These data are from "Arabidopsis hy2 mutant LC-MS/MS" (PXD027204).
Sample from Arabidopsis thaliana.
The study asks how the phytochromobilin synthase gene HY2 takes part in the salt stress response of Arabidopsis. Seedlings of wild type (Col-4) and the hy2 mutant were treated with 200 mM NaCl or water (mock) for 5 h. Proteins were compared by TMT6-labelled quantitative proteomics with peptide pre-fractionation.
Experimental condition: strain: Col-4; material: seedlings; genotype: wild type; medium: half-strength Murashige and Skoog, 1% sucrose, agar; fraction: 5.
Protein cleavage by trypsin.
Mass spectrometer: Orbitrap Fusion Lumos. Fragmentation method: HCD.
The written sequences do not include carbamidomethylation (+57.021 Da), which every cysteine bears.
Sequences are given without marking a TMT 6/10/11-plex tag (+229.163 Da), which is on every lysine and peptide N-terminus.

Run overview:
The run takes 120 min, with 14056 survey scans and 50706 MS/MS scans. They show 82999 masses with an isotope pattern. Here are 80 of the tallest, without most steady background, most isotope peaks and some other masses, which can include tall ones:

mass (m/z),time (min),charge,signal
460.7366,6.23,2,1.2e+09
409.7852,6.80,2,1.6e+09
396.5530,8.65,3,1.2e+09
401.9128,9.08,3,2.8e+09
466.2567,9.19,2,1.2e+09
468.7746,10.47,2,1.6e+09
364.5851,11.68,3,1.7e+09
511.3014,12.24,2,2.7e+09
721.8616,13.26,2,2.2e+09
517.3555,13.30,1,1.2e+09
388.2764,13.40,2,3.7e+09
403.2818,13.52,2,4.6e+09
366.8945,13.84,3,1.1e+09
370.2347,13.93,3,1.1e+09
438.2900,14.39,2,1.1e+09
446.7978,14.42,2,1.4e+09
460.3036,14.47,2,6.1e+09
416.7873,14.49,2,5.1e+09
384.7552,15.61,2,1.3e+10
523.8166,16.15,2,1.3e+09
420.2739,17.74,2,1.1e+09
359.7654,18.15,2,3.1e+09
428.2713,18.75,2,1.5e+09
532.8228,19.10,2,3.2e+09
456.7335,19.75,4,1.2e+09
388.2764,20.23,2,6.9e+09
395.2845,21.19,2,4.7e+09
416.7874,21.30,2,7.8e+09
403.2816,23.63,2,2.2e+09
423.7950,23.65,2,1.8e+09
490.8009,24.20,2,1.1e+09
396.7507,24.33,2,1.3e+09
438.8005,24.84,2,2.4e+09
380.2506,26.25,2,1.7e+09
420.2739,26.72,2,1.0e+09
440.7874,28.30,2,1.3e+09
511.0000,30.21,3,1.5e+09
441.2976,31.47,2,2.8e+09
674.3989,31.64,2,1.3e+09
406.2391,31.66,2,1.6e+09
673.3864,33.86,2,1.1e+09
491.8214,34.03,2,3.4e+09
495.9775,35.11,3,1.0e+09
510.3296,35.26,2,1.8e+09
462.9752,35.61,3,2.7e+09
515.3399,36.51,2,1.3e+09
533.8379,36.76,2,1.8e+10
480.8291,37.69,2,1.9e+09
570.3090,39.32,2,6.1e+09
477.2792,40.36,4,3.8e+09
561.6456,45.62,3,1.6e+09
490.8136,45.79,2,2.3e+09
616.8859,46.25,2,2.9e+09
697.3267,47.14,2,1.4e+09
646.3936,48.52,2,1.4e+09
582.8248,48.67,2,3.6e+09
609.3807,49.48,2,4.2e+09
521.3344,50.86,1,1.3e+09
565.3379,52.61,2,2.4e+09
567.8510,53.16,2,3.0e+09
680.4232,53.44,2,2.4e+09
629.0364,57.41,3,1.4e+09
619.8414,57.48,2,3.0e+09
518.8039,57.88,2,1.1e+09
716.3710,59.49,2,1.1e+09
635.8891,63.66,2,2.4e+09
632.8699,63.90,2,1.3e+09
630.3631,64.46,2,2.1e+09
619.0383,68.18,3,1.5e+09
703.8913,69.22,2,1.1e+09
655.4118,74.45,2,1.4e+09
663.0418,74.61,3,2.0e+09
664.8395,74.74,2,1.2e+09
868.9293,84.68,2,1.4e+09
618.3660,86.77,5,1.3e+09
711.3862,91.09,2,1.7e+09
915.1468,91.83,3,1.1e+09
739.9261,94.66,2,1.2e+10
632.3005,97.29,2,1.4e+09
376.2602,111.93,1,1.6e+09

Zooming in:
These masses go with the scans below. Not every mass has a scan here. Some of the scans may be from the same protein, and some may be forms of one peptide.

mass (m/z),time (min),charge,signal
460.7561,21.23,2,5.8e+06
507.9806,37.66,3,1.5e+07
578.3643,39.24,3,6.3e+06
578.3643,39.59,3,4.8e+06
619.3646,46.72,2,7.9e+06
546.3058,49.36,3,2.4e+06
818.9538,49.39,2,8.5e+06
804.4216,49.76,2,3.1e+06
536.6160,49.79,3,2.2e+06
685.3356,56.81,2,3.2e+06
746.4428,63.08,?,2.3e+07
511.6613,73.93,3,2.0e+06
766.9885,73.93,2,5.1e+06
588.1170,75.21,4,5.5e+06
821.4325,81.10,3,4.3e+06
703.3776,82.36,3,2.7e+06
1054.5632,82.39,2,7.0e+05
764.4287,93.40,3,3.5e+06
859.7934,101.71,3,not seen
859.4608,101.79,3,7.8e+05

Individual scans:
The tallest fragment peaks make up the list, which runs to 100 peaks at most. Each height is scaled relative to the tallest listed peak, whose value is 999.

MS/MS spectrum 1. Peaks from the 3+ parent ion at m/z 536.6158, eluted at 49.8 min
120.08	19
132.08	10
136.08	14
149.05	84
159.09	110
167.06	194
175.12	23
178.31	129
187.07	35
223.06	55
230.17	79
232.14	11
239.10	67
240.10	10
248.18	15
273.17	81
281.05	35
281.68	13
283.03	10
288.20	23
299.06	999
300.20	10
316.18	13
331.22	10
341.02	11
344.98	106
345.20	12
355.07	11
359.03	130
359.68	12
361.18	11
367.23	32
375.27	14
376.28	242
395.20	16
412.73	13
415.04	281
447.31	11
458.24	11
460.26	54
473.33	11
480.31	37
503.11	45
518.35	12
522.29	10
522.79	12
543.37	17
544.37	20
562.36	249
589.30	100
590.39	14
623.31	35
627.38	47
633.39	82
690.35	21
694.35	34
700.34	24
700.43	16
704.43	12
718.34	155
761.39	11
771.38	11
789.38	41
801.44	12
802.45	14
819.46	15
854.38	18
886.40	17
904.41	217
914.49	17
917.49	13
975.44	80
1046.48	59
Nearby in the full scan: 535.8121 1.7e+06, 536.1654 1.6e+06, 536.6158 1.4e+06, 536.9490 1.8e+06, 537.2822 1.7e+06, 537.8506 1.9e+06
Peak annotations: 159.09 -> imm W; 230.17 -> intact tag; 273.17 -> y2-NH3++; 281.68 -> y2++; 331.22 -> b1; 376.28 -> y1; 460.26 -> b2; 562.36 -> y2; 589.30 -> b3; 633.39 -> y3; 690.35 -> a4; 700.34 -> b4-H2O; 704.43 -> y4; 718.34 -> b4; 761.39 -> a5; 771.38 -> b5-H2O; 789.38 -> b5; 801.44 -> y5-H2O; 819.46 -> y5; 886.40 -> b6-H2O; 904.41 -> b6; 975.44 -> b7; 1046.48 -> b8
Likeliest peptide: TEEEADAAWK
Reliability: 99%
From: WEB family protein At5g16730, chloroplastic (At5g16730, Q9LFE4)

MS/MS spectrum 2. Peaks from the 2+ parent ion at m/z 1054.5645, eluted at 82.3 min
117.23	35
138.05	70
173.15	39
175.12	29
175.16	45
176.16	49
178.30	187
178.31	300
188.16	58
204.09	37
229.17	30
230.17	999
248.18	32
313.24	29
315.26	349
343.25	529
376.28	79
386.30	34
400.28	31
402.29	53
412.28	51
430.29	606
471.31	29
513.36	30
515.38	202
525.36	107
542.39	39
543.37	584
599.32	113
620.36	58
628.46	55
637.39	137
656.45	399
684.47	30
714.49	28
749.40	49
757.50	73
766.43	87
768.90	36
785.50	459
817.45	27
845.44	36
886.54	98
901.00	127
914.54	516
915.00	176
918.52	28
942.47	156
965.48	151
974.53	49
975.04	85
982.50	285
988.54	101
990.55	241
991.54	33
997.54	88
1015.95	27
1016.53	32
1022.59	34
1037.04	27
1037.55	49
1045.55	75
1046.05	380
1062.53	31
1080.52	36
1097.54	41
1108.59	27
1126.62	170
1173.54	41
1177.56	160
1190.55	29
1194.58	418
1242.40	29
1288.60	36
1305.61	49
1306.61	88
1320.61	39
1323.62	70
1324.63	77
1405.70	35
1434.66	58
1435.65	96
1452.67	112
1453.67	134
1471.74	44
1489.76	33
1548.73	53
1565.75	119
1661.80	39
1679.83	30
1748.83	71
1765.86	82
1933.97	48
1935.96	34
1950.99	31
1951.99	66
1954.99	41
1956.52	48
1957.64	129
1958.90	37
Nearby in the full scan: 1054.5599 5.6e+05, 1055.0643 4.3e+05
Peak annotations: 230.17 -> intact tag; 315.26 -> a1; 343.25 -> b1; 402.29 -> a2; 412.28 -> b2-H2O; 430.29 -> b2; 515.38 -> a3; 525.36 -> b3-H2O; 543.37 -> b3; 620.36 -> y3-NH3; 628.46 -> a4; 637.39 -> y3; 656.45 -> b4; 749.40 -> y4-NH3; 757.50 -> a5; 766.43 -> y4; 785.50 -> b5; 886.54 -> a6; 914.54 -> b6; 915.00 -> b12++; 965.48 -> y6-NH3; 982.50 -> y6; 988.54 -> b13++; 1045.55 -> p-H2O++; 1046.05 -> p-NH3++; 1097.54 -> y7; 1126.62 -> b8; 1177.56 -> y8-NH3; 1194.58 -> y8; 1305.61 -> y9-H2O; 1306.61 -> y9-NH3; 1323.62 -> y9; 1324.63 -> y9 iso1; 1434.66 -> y10-H2O; 1435.65 -> y10-NH3; 1452.67 -> y10; 1453.67 -> y10 iso1; 1471.74 -> b11; 1548.73 -> y11-NH3; 1565.75 -> y11; 1748.83 -> y13-NH3; 1765.86 -> y13
Likeliest peptide: ISIIEEPDSEEKFN
Reliability: 90%

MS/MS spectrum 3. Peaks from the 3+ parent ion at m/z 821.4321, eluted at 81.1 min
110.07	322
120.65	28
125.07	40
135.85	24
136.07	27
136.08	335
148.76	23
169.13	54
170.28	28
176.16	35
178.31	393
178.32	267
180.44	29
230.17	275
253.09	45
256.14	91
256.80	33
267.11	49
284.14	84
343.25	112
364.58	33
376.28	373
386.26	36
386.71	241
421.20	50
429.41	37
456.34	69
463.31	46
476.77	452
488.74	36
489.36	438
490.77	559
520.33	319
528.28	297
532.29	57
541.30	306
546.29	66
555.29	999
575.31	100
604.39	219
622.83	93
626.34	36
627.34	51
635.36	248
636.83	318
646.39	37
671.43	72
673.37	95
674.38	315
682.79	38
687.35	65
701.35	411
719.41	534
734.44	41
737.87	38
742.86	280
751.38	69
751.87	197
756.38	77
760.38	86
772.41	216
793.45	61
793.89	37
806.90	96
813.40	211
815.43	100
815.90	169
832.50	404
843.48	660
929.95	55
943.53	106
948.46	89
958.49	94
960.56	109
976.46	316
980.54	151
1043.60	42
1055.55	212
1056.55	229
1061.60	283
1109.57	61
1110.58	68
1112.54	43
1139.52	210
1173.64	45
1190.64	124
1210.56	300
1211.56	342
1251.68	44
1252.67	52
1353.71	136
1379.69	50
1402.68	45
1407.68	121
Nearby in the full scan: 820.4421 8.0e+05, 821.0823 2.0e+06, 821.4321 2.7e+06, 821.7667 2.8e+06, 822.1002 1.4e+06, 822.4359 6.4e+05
Peak annotations: 110.07 -> imm H; 136.08 -> imm Y; 230.17 -> intact tag; 253.09 -> internal-DH; 267.11 -> internal-HE; 343.25 -> b1; 376.28 -> y1; 456.34 -> b2; 489.36 -> y2; 490.77 -> b7++; 546.29 -> b8-H2O++; 555.29 -> b8++; 604.39 -> y3; 636.83 -> b9++; 671.43 -> b4; 701.35 -> b10++; 719.41 -> y4; 742.86 -> b11-H2O++; 751.87 -> b11++; 806.90 -> b12-H2O++; 815.43 -> p-H2O+++; 815.90 -> b12++; 832.50 -> y5; 843.48 -> b6; 929.95 -> b14++; 943.53 -> y6-NH3; 960.56 -> y6; 980.54 -> b7; 1043.60 -> y7-H2O; 1061.60 -> y7; 1109.57 -> b8; 1110.58 -> b8 iso1; 1190.64 -> y8; 1353.71 -> y9
Likeliest peptide: LLSQGDHEYETQIDDLK
Reliability: 99%
From: WEB family protein At5g16730, chloroplastic (At5g16730, Q9LFE4)
Likely interfering peptide: YAYEGYYAPVPWHDGSK, 3+, precursor 821.08. Ions: 520.33 -> y3; 627.34 -> b3; 635.36 -> y4; 756.38 -> b4; 772.41 -> y5; 813.40 -> b5; 958.49 -> y6; 976.46 -> b6; 1055.55 -> y7; 1139.52 -> b7; 1210.56 -> b8

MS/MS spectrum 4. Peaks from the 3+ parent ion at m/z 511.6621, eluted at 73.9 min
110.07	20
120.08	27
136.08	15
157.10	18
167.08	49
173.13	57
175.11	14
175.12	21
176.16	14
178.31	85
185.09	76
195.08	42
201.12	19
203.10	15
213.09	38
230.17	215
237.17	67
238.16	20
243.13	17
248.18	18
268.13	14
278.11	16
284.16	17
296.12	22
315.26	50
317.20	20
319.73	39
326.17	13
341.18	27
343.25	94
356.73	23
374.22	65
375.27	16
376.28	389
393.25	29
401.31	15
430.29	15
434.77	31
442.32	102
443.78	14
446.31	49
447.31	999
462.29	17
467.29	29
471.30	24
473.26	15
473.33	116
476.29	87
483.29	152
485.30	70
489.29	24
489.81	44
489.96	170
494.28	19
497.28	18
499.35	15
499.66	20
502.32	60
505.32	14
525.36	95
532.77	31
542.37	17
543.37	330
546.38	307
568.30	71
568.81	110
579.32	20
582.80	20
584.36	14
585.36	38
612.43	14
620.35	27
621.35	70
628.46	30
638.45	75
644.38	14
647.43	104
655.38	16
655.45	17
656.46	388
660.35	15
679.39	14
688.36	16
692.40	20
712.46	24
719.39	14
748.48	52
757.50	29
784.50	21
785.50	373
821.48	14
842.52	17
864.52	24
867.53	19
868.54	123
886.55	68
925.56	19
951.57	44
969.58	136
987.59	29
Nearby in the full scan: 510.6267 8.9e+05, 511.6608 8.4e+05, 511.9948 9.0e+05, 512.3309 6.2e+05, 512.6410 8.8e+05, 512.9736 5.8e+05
Peak annotations: 173.13 -> internal-VT-CO; 175.11 -> internal-TT-CO; 185.09 -> internal-TT-H2O; 201.12 -> internal-VT; 203.10 -> internal-TT; 230.17 -> intact tag; 243.13 -> internal-LE; 315.26 -> a1; 343.25 -> b1; 376.28 -> y1; 430.29 -> y2-NH3; 442.32 -> b2; 447.31 -> y2; 525.36 -> b3-H2O; 543.37 -> b3; 546.38 -> y3; 628.46 -> a4; 638.45 -> b4-H2O; 647.43 -> y4; 656.46 -> b4; 748.48 -> y5; 757.50 -> a5; 785.50 -> b5; 868.54 -> b6-H2O; 886.55 -> b6; 969.58 -> b7-H2O; 987.59 -> b7
Likeliest peptide: IVTLETTVAK
Reliability: 99%
From: WEB family protein At5g16730, chloroplastic (At5g16730, Q9LFE4)

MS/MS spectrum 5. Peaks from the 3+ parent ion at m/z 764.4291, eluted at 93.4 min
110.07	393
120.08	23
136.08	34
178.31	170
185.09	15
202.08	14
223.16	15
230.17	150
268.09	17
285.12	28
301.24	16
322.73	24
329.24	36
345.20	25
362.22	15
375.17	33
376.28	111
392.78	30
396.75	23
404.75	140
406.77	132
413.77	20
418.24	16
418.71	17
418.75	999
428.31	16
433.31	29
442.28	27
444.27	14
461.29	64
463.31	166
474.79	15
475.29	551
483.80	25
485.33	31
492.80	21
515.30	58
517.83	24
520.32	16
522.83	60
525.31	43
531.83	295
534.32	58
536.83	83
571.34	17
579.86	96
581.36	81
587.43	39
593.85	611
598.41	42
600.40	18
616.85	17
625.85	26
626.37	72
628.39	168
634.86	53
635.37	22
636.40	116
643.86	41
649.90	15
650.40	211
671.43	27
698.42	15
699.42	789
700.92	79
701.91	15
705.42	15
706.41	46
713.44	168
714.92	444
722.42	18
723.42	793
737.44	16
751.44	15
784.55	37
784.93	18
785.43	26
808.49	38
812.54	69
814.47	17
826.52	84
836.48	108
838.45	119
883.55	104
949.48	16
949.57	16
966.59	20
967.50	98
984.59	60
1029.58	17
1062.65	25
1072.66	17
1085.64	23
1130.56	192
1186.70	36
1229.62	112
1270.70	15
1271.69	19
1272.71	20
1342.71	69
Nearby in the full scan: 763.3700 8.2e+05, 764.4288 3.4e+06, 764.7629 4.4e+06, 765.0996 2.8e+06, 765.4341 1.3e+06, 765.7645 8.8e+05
Peak annotations: 110.07 -> imm H; 136.08 -> imm Y; 223.16 -> y2-H2O++; 230.17 -> intact tag; 345.20 -> b1; 362.22 -> y4++; 376.28 -> y1; 418.75 -> b6++; 444.27 -> b2; 463.31 -> y2; 475.29 -> b7++; 515.30 -> b3; 531.83 -> b8++; 581.36 -> b9++; 600.40 -> a4; 626.37 -> y3; 628.39 -> b4; 671.43 -> a5; 699.42 -> b5; 705.42 -> y4-H2O; 723.42 -> y4; 784.93 -> b12++; 785.43 -> b12++ iso1; 808.49 -> a6; 836.48 -> b6; 838.45 -> y5; 949.48 -> y6-H2O; 949.57 -> b7; 967.50 -> y6; 1062.65 -> b8; 1130.56 -> y7; 1229.62 -> y8; 1342.71 -> y9
Likeliest peptide: DVALAHILVYEDPYSK
Reliability: 99%
From: NAD-dependent epimerase/dehydratase domain-containing protein (At5g58490, A0A178UP34)

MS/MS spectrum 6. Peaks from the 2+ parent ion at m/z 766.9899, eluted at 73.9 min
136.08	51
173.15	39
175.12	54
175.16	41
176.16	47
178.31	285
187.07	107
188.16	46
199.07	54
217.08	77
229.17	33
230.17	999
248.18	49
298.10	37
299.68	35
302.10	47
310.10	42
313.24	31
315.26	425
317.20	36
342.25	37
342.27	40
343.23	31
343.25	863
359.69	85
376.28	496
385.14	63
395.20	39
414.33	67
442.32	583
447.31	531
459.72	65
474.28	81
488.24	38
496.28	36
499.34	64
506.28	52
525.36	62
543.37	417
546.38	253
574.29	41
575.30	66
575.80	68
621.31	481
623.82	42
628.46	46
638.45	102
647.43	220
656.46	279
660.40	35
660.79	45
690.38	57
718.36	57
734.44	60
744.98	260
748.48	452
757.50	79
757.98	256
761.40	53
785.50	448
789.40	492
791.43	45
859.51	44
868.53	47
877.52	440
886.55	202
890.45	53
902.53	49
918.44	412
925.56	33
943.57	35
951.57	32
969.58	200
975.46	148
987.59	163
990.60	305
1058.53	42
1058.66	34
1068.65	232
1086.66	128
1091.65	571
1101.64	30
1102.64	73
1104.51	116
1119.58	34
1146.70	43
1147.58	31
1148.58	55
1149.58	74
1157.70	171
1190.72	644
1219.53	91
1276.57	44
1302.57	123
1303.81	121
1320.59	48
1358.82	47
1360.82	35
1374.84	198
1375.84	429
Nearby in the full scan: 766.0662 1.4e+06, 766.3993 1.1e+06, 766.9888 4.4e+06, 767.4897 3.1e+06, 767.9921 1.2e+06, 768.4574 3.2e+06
The same neutral mass as scan 4, in a different charge state and at about the same time. Recurring here: scan 4's b5, b6, b7, y1, y2, y3, y4 and y5.
Peak annotations: 230.17 -> intact tag; 315.26 -> a1; 343.25 -> b1; 376.28 -> y1; 414.33 -> a2; 442.32 -> b2; 447.31 -> y2; 525.36 -> b3-H2O; 543.37 -> b3; 546.38 -> y3; 628.46 -> a4; 638.45 -> b4-H2O; 647.43 -> y4; 656.46 -> b4; 748.48 -> y5; 757.50 -> a5; 757.98 -> p-H2O++; 785.50 -> b5; 859.51 -> y6-H2O; 868.53 -> b6-H2O; 877.52 -> y6; 886.55 -> b6; 969.58 -> b7-H2O; 987.59 -> b7; 990.60 -> y7; 1058.66 -> a8; 1068.65 -> b8-H2O; 1086.66 -> b8; 1091.65 -> y8; 1157.70 -> b9; 1190.72 -> y9
Likeliest peptide: IVTLETTVAK
Reliability: 99%
From: WEB family protein At5g16730, chloroplastic (At5g16730, Q9LFE4)

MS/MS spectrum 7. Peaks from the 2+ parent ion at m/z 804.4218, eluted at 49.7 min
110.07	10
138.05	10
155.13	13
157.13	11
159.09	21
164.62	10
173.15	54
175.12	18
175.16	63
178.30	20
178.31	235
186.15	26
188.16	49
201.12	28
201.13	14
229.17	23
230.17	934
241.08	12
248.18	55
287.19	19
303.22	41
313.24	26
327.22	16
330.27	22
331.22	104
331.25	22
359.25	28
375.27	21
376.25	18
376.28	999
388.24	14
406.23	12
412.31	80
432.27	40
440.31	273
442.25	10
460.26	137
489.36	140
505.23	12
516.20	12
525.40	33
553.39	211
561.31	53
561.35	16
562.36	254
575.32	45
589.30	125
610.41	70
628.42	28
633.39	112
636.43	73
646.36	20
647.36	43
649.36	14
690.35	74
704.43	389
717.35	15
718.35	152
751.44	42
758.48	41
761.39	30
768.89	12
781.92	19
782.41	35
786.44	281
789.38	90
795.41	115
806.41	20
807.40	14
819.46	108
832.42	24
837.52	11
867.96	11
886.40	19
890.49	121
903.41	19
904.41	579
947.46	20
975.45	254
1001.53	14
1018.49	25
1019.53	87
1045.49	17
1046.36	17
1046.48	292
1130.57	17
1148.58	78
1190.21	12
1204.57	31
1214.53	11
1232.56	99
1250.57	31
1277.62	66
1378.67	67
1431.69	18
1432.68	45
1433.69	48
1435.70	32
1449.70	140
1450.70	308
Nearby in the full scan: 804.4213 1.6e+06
Same neutral mass as scan 1, in a different charge state and at about the same time. Shared peaks include that scan's b6, b7, b8, y1, y2, y3, y4 and y5.
Peak annotations: 159.09 -> imm W; 230.17 -> intact tag; 303.22 -> a1; 331.22 -> b1; 359.25 -> y1-NH3; 376.28 -> y1; 432.27 -> a2; 442.25 -> b2-H2O; 460.26 -> b2; 561.31 -> a3; 562.36 -> y2; 589.30 -> b3; 633.39 -> y3; 690.35 -> a4; 704.43 -> y4; 718.35 -> b4; 761.39 -> a5; 789.38 -> b5; 795.41 -> p-H2O++; 819.46 -> y5; 886.40 -> b6-H2O; 890.49 -> y6; 904.41 -> b6; 947.46 -> a7; 975.45 -> b7; 1001.53 -> y7-H2O; 1018.49 -> a8; 1019.53 -> y7; 1046.48 -> b8; 1130.57 -> y8-H2O; 1148.58 -> y8; 1204.57 -> a9; 1232.56 -> b9; 1277.62 -> y9
Likeliest peptide: TEEEADAAWK
Reliability: 99%
From: WEB family protein At5g16730, chloroplastic (At5g16730, Q9LFE4)

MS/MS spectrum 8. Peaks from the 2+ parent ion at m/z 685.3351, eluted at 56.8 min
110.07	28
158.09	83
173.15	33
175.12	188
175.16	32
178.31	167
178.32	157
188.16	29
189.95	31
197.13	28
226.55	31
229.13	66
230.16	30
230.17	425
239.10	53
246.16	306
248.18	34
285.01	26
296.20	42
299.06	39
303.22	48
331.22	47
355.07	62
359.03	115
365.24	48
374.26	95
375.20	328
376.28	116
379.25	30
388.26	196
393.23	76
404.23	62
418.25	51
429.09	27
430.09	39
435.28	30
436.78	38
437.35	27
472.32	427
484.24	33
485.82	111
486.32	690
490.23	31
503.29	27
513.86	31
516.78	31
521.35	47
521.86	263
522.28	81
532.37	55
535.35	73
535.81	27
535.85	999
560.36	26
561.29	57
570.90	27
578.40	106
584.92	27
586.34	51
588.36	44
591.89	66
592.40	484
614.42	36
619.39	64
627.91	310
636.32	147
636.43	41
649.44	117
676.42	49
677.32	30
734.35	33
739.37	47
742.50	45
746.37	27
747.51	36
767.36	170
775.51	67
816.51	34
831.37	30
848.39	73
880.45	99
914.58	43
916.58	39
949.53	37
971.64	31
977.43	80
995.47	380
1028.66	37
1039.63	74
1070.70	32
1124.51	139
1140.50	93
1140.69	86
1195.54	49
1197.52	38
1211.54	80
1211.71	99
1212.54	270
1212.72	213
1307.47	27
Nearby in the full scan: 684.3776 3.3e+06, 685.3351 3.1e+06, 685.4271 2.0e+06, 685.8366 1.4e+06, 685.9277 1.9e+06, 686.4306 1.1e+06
Peak annotations: 158.09 -> y1-NH3; 175.12 -> y1; 229.13 -> y2-NH3; 230.17 -> intact tag; 246.16 -> y2; 365.24 -> a1; 375.20 -> y3; 393.23 -> b1; 490.23 -> y4; 522.28 -> b2; 636.32 -> b3; 734.35 -> y6; 739.37 -> a4; 767.36 -> b4; 831.37 -> y7-NH3; 848.39 -> y7; 880.45 -> b5; 977.43 -> y8; 995.47 -> b6; 1124.51 -> b7
Likeliest peptide: YENMLDEAR
Reliability: 99%
From: WEB family protein At5g16730, chloroplastic (At5g16730, Q9LFE4) (or a close relative)

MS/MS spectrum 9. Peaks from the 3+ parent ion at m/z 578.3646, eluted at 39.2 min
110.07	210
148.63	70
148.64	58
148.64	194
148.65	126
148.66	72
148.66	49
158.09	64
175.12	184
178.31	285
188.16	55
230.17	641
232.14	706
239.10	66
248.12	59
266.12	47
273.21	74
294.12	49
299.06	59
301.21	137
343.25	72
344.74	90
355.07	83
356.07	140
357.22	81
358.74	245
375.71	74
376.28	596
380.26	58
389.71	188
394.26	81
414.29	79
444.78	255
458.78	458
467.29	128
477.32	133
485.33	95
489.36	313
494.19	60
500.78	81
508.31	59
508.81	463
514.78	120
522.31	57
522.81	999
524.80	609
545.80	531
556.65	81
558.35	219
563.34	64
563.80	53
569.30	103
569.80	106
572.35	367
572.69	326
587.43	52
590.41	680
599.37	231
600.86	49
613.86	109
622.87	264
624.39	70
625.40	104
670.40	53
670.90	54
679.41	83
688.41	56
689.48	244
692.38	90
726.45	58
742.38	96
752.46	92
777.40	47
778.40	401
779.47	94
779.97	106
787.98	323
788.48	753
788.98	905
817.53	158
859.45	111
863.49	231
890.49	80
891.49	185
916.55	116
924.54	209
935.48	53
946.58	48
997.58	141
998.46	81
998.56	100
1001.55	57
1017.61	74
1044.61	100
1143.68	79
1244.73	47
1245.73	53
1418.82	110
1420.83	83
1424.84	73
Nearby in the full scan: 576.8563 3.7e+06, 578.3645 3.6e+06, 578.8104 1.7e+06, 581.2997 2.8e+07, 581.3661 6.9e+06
Peak annotations: 230.17 -> intact tag; 358.74 -> b2++; 376.28 -> y1; 394.26 -> b3++; 458.78 -> b4++; 489.36 -> y2; 522.81 -> b5++; 563.34 -> b6-H2O++; 572.35 -> b6++; 572.69 -> p-NH3+++; 587.43 -> b1; 590.41 -> y3; 613.86 -> b7-H2O++; 622.87 -> b7++; 670.40 -> b8-H2O++; 670.90 -> b8-NH3++; 679.41 -> b8++; 689.48 -> y4; 817.53 -> y5; 916.55 -> b4; 946.58 -> y6; 1017.61 -> y7; 1044.61 -> b5; 1143.68 -> b6; 1244.73 -> b7; 1245.73 -> b7 iso1
Likeliest peptide: KEAEQVTLK
Reliability: 99%
From: WEB family protein At5g16730, chloroplastic (At5g16730, Q9LFE4)

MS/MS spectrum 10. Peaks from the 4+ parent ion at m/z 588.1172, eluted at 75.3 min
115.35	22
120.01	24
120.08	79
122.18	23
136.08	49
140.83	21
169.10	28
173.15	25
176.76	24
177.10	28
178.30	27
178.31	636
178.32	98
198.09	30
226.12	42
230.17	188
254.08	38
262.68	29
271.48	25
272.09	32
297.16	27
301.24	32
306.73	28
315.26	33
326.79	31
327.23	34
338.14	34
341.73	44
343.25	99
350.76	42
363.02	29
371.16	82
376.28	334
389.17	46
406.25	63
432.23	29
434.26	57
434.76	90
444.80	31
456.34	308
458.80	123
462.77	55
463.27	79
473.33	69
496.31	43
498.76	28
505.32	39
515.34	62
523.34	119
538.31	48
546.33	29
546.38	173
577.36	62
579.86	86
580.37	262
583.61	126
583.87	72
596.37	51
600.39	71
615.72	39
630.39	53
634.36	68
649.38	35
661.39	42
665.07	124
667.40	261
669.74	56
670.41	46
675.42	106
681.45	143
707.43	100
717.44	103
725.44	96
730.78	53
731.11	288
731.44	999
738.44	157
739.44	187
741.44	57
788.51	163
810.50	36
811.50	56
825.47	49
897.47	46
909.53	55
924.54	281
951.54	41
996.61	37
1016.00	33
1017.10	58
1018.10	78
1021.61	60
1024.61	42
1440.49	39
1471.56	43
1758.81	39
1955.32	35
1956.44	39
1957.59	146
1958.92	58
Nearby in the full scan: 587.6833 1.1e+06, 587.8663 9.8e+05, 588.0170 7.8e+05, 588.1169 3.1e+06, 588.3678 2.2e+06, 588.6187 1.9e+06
Peak annotations: 230.17 -> intact tag; 315.26 -> a1; 343.25 -> b1; 350.76 -> b2++; 376.28 -> y1; 458.80 -> b4++; 496.31 -> y4++; 505.32 -> y2; 515.34 -> b5++; 579.86 -> b6++; 583.61 -> p-H2O++++; 583.87 -> p-H2O++++ iso1; 596.37 -> y6++; 615.72 -> b10+++; 630.39 -> b7++; 634.36 -> y3; 669.74 -> y11+++; 717.44 -> y8++; 825.47 -> y10++
Likeliest peptide: LKSELETVKEEK
Reliability: 99%
From: WEB family protein At5g16730, chloroplastic (At5g16730, Q9LFE4)

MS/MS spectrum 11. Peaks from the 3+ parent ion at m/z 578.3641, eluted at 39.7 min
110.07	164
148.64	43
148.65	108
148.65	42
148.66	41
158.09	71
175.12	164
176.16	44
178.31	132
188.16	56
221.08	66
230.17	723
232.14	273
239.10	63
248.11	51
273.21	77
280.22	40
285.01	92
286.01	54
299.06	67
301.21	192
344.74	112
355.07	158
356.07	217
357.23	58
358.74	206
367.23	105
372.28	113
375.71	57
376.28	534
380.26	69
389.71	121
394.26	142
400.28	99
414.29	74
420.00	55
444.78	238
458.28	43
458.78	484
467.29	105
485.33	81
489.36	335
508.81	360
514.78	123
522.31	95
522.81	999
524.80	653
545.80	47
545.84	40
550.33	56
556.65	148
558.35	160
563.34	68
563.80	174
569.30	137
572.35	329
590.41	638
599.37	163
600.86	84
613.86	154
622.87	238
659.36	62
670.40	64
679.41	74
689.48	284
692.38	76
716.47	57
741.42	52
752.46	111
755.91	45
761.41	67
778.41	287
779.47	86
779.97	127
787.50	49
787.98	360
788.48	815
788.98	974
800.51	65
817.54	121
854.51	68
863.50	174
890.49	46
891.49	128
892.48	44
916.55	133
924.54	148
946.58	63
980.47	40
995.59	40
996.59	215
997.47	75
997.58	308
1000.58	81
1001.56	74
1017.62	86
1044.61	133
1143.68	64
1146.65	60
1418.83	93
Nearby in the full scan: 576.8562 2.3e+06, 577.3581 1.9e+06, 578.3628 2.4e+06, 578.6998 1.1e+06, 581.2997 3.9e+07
Same precursor as scan 9. Recurring here: that scan's b8++, y1, y2, y3, y4, y5, y6 and y7.
Peak annotations: 230.17 -> intact tag; 358.74 -> b2++; 376.28 -> y1; 394.26 -> b3++; 458.78 -> b4++; 489.36 -> y2; 522.81 -> b5++; 563.34 -> b6-H2O++; 590.41 -> y3; 613.86 -> b7-H2O++; 622.87 -> b7++; 670.40 -> b8-H2O++; 679.41 -> b8++; 689.48 -> y4; 716.47 -> b2; 800.51 -> y5-NH3; 817.54 -> y5; 916.55 -> b4; 946.58 -> y6; 1017.62 -> y7; 1044.61 -> b5; 1143.68 -> b6; 1146.65 -> y8
Likeliest peptide: KEAEQVTLK
Reliability: 99%
From: WEB family protein At5g16730, chloroplastic (At5g16730, Q9LFE4)

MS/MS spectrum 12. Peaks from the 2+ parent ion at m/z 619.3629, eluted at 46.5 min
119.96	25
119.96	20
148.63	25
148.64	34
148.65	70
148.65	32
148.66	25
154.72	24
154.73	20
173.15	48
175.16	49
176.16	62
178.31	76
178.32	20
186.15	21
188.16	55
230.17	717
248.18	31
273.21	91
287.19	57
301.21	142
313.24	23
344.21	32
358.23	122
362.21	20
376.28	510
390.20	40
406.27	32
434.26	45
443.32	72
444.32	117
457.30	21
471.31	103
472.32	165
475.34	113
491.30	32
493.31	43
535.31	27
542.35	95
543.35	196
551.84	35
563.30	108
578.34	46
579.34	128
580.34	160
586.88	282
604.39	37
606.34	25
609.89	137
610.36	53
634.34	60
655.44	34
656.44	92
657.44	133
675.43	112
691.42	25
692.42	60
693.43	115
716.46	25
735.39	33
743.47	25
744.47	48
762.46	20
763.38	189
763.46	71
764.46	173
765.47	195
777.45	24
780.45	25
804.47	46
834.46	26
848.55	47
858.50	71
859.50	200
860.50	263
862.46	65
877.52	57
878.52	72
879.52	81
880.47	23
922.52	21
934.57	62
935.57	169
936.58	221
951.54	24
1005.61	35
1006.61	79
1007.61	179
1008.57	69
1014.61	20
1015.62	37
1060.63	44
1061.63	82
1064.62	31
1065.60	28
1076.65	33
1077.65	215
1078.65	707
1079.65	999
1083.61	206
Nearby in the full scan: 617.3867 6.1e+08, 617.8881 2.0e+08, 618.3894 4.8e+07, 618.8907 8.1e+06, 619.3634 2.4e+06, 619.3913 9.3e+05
Peak annotations: 230.17 -> intact tag; 287.19 -> b1; 376.28 -> y1; 406.27 -> a2; 434.26 -> b2; 475.34 -> y2; 535.31 -> a3; 563.30 -> b3; 604.39 -> y3; 610.36 -> p-H2O++; 634.34 -> b4; 675.43 -> y4; 735.39 -> a5; 763.38 -> b5; 804.47 -> y5; 834.46 -> a6; 862.46 -> b6; 951.54 -> y6
Likeliest peptide: GFEAEVK
Reliability: 90%
From: WEB family protein At5g16730, chloroplastic (At5g16730, Q9LFE4)

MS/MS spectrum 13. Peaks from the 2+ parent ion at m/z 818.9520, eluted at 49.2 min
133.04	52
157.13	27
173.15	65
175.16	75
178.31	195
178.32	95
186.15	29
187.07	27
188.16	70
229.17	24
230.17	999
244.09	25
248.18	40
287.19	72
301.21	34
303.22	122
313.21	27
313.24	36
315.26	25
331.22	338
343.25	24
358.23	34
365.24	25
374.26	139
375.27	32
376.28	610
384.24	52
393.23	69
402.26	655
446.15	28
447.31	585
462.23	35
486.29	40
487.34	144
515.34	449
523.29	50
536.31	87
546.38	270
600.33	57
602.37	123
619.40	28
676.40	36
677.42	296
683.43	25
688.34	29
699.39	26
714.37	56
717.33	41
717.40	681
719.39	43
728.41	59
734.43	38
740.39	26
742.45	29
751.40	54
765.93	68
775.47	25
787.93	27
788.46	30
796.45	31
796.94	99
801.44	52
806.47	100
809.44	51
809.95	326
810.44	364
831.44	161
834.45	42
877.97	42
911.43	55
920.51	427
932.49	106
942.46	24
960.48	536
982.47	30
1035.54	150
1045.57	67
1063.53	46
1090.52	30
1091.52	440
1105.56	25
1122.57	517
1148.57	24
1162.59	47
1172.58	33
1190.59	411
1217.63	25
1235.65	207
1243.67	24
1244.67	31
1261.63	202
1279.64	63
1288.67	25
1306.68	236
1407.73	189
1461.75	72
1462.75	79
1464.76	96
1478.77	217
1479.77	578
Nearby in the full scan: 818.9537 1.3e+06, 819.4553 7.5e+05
Peak annotations: 230.17 -> intact tag; 244.09 -> internal-NE; 303.22 -> a1; 331.22 -> b1; 374.26 -> a2; 376.28 -> y1; 384.24 -> b2-H2O; 402.26 -> b2; 446.15 -> internal-SDNE; 447.31 -> y2; 487.34 -> a3; 515.34 -> b3; 546.38 -> y3; 602.37 -> b4; 677.42 -> y4; 699.39 -> b5-H2O; 717.40 -> b5; 788.46 -> y5-H2O; 806.47 -> y5; 809.95 -> p-H2O++; 810.44 -> p-NH3++; 831.44 -> b6; 920.51 -> y6; 932.49 -> a7; 960.48 -> b7; 1035.54 -> y7; 1063.53 -> a8; 1091.52 -> b8; 1122.57 -> y8; 1172.58 -> b9-H2O; 1190.59 -> b9; 1235.65 -> y9; 1261.63 -> b10; 1288.67 -> y10-H2O; 1306.68 -> y10
Likeliest peptide: TAISDNEMVAK
Reliability: 99%
From: WEB family protein At5g16730, chloroplastic (At5g16730, Q9LFE4)

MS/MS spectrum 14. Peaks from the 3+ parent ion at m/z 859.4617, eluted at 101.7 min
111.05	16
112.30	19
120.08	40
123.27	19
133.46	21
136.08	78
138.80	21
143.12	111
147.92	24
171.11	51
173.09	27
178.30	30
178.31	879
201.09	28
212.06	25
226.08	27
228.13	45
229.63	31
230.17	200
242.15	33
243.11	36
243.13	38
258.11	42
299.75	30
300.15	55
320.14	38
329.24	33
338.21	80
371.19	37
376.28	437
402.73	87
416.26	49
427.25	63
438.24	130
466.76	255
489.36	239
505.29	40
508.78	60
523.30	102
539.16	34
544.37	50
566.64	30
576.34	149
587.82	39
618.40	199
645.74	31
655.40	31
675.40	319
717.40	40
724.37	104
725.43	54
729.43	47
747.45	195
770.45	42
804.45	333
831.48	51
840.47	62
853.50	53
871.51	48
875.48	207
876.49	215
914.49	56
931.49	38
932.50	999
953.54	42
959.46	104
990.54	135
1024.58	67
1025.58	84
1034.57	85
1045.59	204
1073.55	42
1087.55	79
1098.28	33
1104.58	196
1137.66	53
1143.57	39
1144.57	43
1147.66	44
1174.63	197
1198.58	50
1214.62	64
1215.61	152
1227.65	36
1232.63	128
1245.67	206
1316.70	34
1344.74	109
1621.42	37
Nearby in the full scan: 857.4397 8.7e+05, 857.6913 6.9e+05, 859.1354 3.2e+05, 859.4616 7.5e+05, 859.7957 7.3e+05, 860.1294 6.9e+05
Peak annotations: 120.08 -> imm F; 143.12 -> internal-AV-CO; 171.11 -> internal-AV; 173.09 -> internal-EA-CO; 201.09 -> internal-EA; 228.13 -> internal-VQ; 230.17 -> intact tag; 242.15 -> internal-AGI; 243.11 -> internal-QN; 243.13 -> internal-IE; 258.11 -> internal-EAG; 300.15 -> internal-AVE; 371.19 -> internal-AVEA; 376.28 -> y1; 489.36 -> y2; 505.29 -> b2; 576.34 -> b3; 618.40 -> y3; 675.40 -> b4; 729.43 -> y4-H2O; 747.45 -> y4; 804.45 -> b5; 875.48 -> b6; 876.49 -> y5; 914.49 -> b7-H2O; 932.50 -> b7; 990.54 -> y6; 1045.59 -> b8; 1087.55 -> y7-NH3; 1104.58 -> y7; 1174.63 -> b9; 1214.62 -> y8-H2O; 1215.61 -> y8-NH3; 1232.63 -> y8; 1245.67 -> b10; 1344.74 -> b11
Likeliest peptide: FQAVEAGIEAVQNNEEELK
Reliability: 99%
From: WEB family protein At5g16730, chloroplastic (At5g16730, Q9LFE4)

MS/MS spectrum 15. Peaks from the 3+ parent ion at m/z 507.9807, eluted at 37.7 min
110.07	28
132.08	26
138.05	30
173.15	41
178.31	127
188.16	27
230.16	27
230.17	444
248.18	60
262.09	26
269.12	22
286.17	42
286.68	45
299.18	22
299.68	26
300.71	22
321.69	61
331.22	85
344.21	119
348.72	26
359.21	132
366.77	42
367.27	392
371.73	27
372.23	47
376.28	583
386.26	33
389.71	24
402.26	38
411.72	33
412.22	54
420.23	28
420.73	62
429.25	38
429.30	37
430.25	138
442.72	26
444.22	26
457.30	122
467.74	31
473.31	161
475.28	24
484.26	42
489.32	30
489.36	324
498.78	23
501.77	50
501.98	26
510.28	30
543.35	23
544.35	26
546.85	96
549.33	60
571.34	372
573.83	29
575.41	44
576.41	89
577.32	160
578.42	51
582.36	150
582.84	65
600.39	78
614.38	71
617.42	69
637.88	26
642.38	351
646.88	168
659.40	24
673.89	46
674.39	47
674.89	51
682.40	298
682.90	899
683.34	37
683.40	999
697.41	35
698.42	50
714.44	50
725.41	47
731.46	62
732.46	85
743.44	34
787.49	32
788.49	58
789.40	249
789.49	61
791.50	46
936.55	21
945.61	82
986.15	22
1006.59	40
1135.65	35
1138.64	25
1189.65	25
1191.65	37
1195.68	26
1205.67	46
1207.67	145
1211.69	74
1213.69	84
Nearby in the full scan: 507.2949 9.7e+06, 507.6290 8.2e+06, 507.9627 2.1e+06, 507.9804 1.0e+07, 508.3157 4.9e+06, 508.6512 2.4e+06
Peak annotations: 230.17 -> intact tag; 331.22 -> a1; 359.21 -> b1; 367.27 -> y2++; 376.28 -> y1; 402.26 -> a2; 430.25 -> b2; 473.31 -> y4++; 501.98 -> p-H2O+++; 546.85 -> y5++; 549.33 -> a3; 573.83 -> b6++; 577.32 -> b3; 582.36 -> y6++; 789.40 -> b5; 945.61 -> y4
Likeliest peptide: EAFPDKK
Reliability: 90%
From: WEB family protein At5g16730, chloroplastic (At5g16730, Q9LFE4)
Likely interfering peptide: NLNAM[Oxidation]NQLK, 3+, precursor 507.29. Ions: 457.30 -> b2; 489.36 -> y2; 571.34 -> b3; 617.42 -> y3; 642.38 -> b4; 731.46 -> y4

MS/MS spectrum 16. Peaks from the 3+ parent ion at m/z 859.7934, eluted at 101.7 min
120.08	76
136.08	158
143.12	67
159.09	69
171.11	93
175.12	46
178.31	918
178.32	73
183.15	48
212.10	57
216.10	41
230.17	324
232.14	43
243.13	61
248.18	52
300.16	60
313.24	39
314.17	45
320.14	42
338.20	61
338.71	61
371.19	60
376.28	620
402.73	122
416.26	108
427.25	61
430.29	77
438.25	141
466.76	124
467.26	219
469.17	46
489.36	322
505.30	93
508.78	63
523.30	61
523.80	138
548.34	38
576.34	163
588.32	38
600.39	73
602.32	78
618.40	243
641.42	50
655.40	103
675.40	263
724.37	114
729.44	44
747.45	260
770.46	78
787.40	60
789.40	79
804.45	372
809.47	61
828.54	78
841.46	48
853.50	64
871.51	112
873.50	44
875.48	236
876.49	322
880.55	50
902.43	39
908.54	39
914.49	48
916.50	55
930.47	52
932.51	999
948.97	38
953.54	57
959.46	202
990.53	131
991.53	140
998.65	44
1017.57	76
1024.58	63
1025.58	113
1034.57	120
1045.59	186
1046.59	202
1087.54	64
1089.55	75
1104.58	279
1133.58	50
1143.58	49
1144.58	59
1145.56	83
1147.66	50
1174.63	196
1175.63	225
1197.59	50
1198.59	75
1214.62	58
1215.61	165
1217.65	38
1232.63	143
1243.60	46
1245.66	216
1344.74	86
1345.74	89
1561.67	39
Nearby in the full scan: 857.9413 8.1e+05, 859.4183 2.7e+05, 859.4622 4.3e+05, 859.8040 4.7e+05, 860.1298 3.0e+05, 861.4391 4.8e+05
Peak annotations: 120.08 -> imm F; 143.12 -> internal-AV-CO; 171.11 -> internal-AV; 230.17 -> intact tag; 243.13 -> internal-IE; 300.16 -> internal-AVE; 314.17 -> internal-IEA; 371.19 -> internal-AVEA; 376.28 -> y1; 489.36 -> y2; 505.30 -> b2; 548.34 -> a3; 576.34 -> b3; 600.39 -> y3-H2O; 618.40 -> y3; 675.40 -> b4; 729.44 -> y4-H2O; 747.45 -> y4; 804.45 -> b5; 875.48 -> b6; 876.49 -> y5; 914.49 -> b7-H2O; 932.51 -> b7; 990.53 -> y6; 991.53 -> y6 iso1; 1045.59 -> b8; 1046.59 -> b8 iso1; 1087.54 -> y7-NH3; 1104.58 -> y7; 1174.63 -> b9; 1175.63 -> b9 iso1; 1214.62 -> y8-H2O; 1215.61 -> y8-NH3; 1232.63 -> y8; 1245.66 -> b10; 1344.74 -> b11; 1345.74 -> b11 iso1
Likeliest peptide: FQAVEAGIEAVQNNEEELK with an M+1 precursor
Reliability: 99%
From: WEB family protein At5g16730, chloroplastic (At5g16730, Q9LFE4)

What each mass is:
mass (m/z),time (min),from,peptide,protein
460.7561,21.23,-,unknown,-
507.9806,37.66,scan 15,EAFPDKK,At5g16730
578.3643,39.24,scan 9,KEAEQVTLK,At5g16730
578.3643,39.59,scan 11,KEAEQVTLK,At5g16730
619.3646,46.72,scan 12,GFEAEVK,At5g16730
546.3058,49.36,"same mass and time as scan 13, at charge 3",TAISDNEMVAK,At5g16730
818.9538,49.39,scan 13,TAISDNEMVAK,At5g16730
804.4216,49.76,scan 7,TEEEADAAWK,At5g16730
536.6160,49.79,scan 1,TEEEADAAWK,At5g16730
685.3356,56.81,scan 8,YENMLDEAR,At5g16730 (or a close relative)
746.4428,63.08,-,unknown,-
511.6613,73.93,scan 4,IVTLETTVAK,At5g16730
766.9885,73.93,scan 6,IVTLETTVAK,At5g16730
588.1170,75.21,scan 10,LKSELETVKEEK,At5g16730
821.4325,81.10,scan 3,LLSQGDHEYETQIDDLK,At5g16730
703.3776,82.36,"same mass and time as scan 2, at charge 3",ISIIEEPDSEEKFN,-
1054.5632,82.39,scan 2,ISIIEEPDSEEKFN,-
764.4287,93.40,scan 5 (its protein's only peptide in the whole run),DVALAHILVYEDPYSK,NAD-dependent epimerase/dehydratase domain-containing protein (A0A178UP34) (rests on one peptide)
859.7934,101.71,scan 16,FQAVEAGIEAVQNNEEELK with an M+1 precursor,At5g16730
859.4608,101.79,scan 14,FQAVEAGIEAVQNNEEELK,At5g16730

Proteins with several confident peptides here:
- Scans 1, 3, 4, 6, 7, 8, 9, 10, 11, 12, 13, 14, 15 and 16: 10 peptides of WEB family protein At5g16730, chloroplastic (At5g16730, Q9LFE4). These scans cover residues 133-141, 161-179, 259-269, 286-292, 375-384, 413-424, 487-503, 513-521, 580-589 and 779-785 of its 853 residues. 1 of the peptides could also come from a close relative.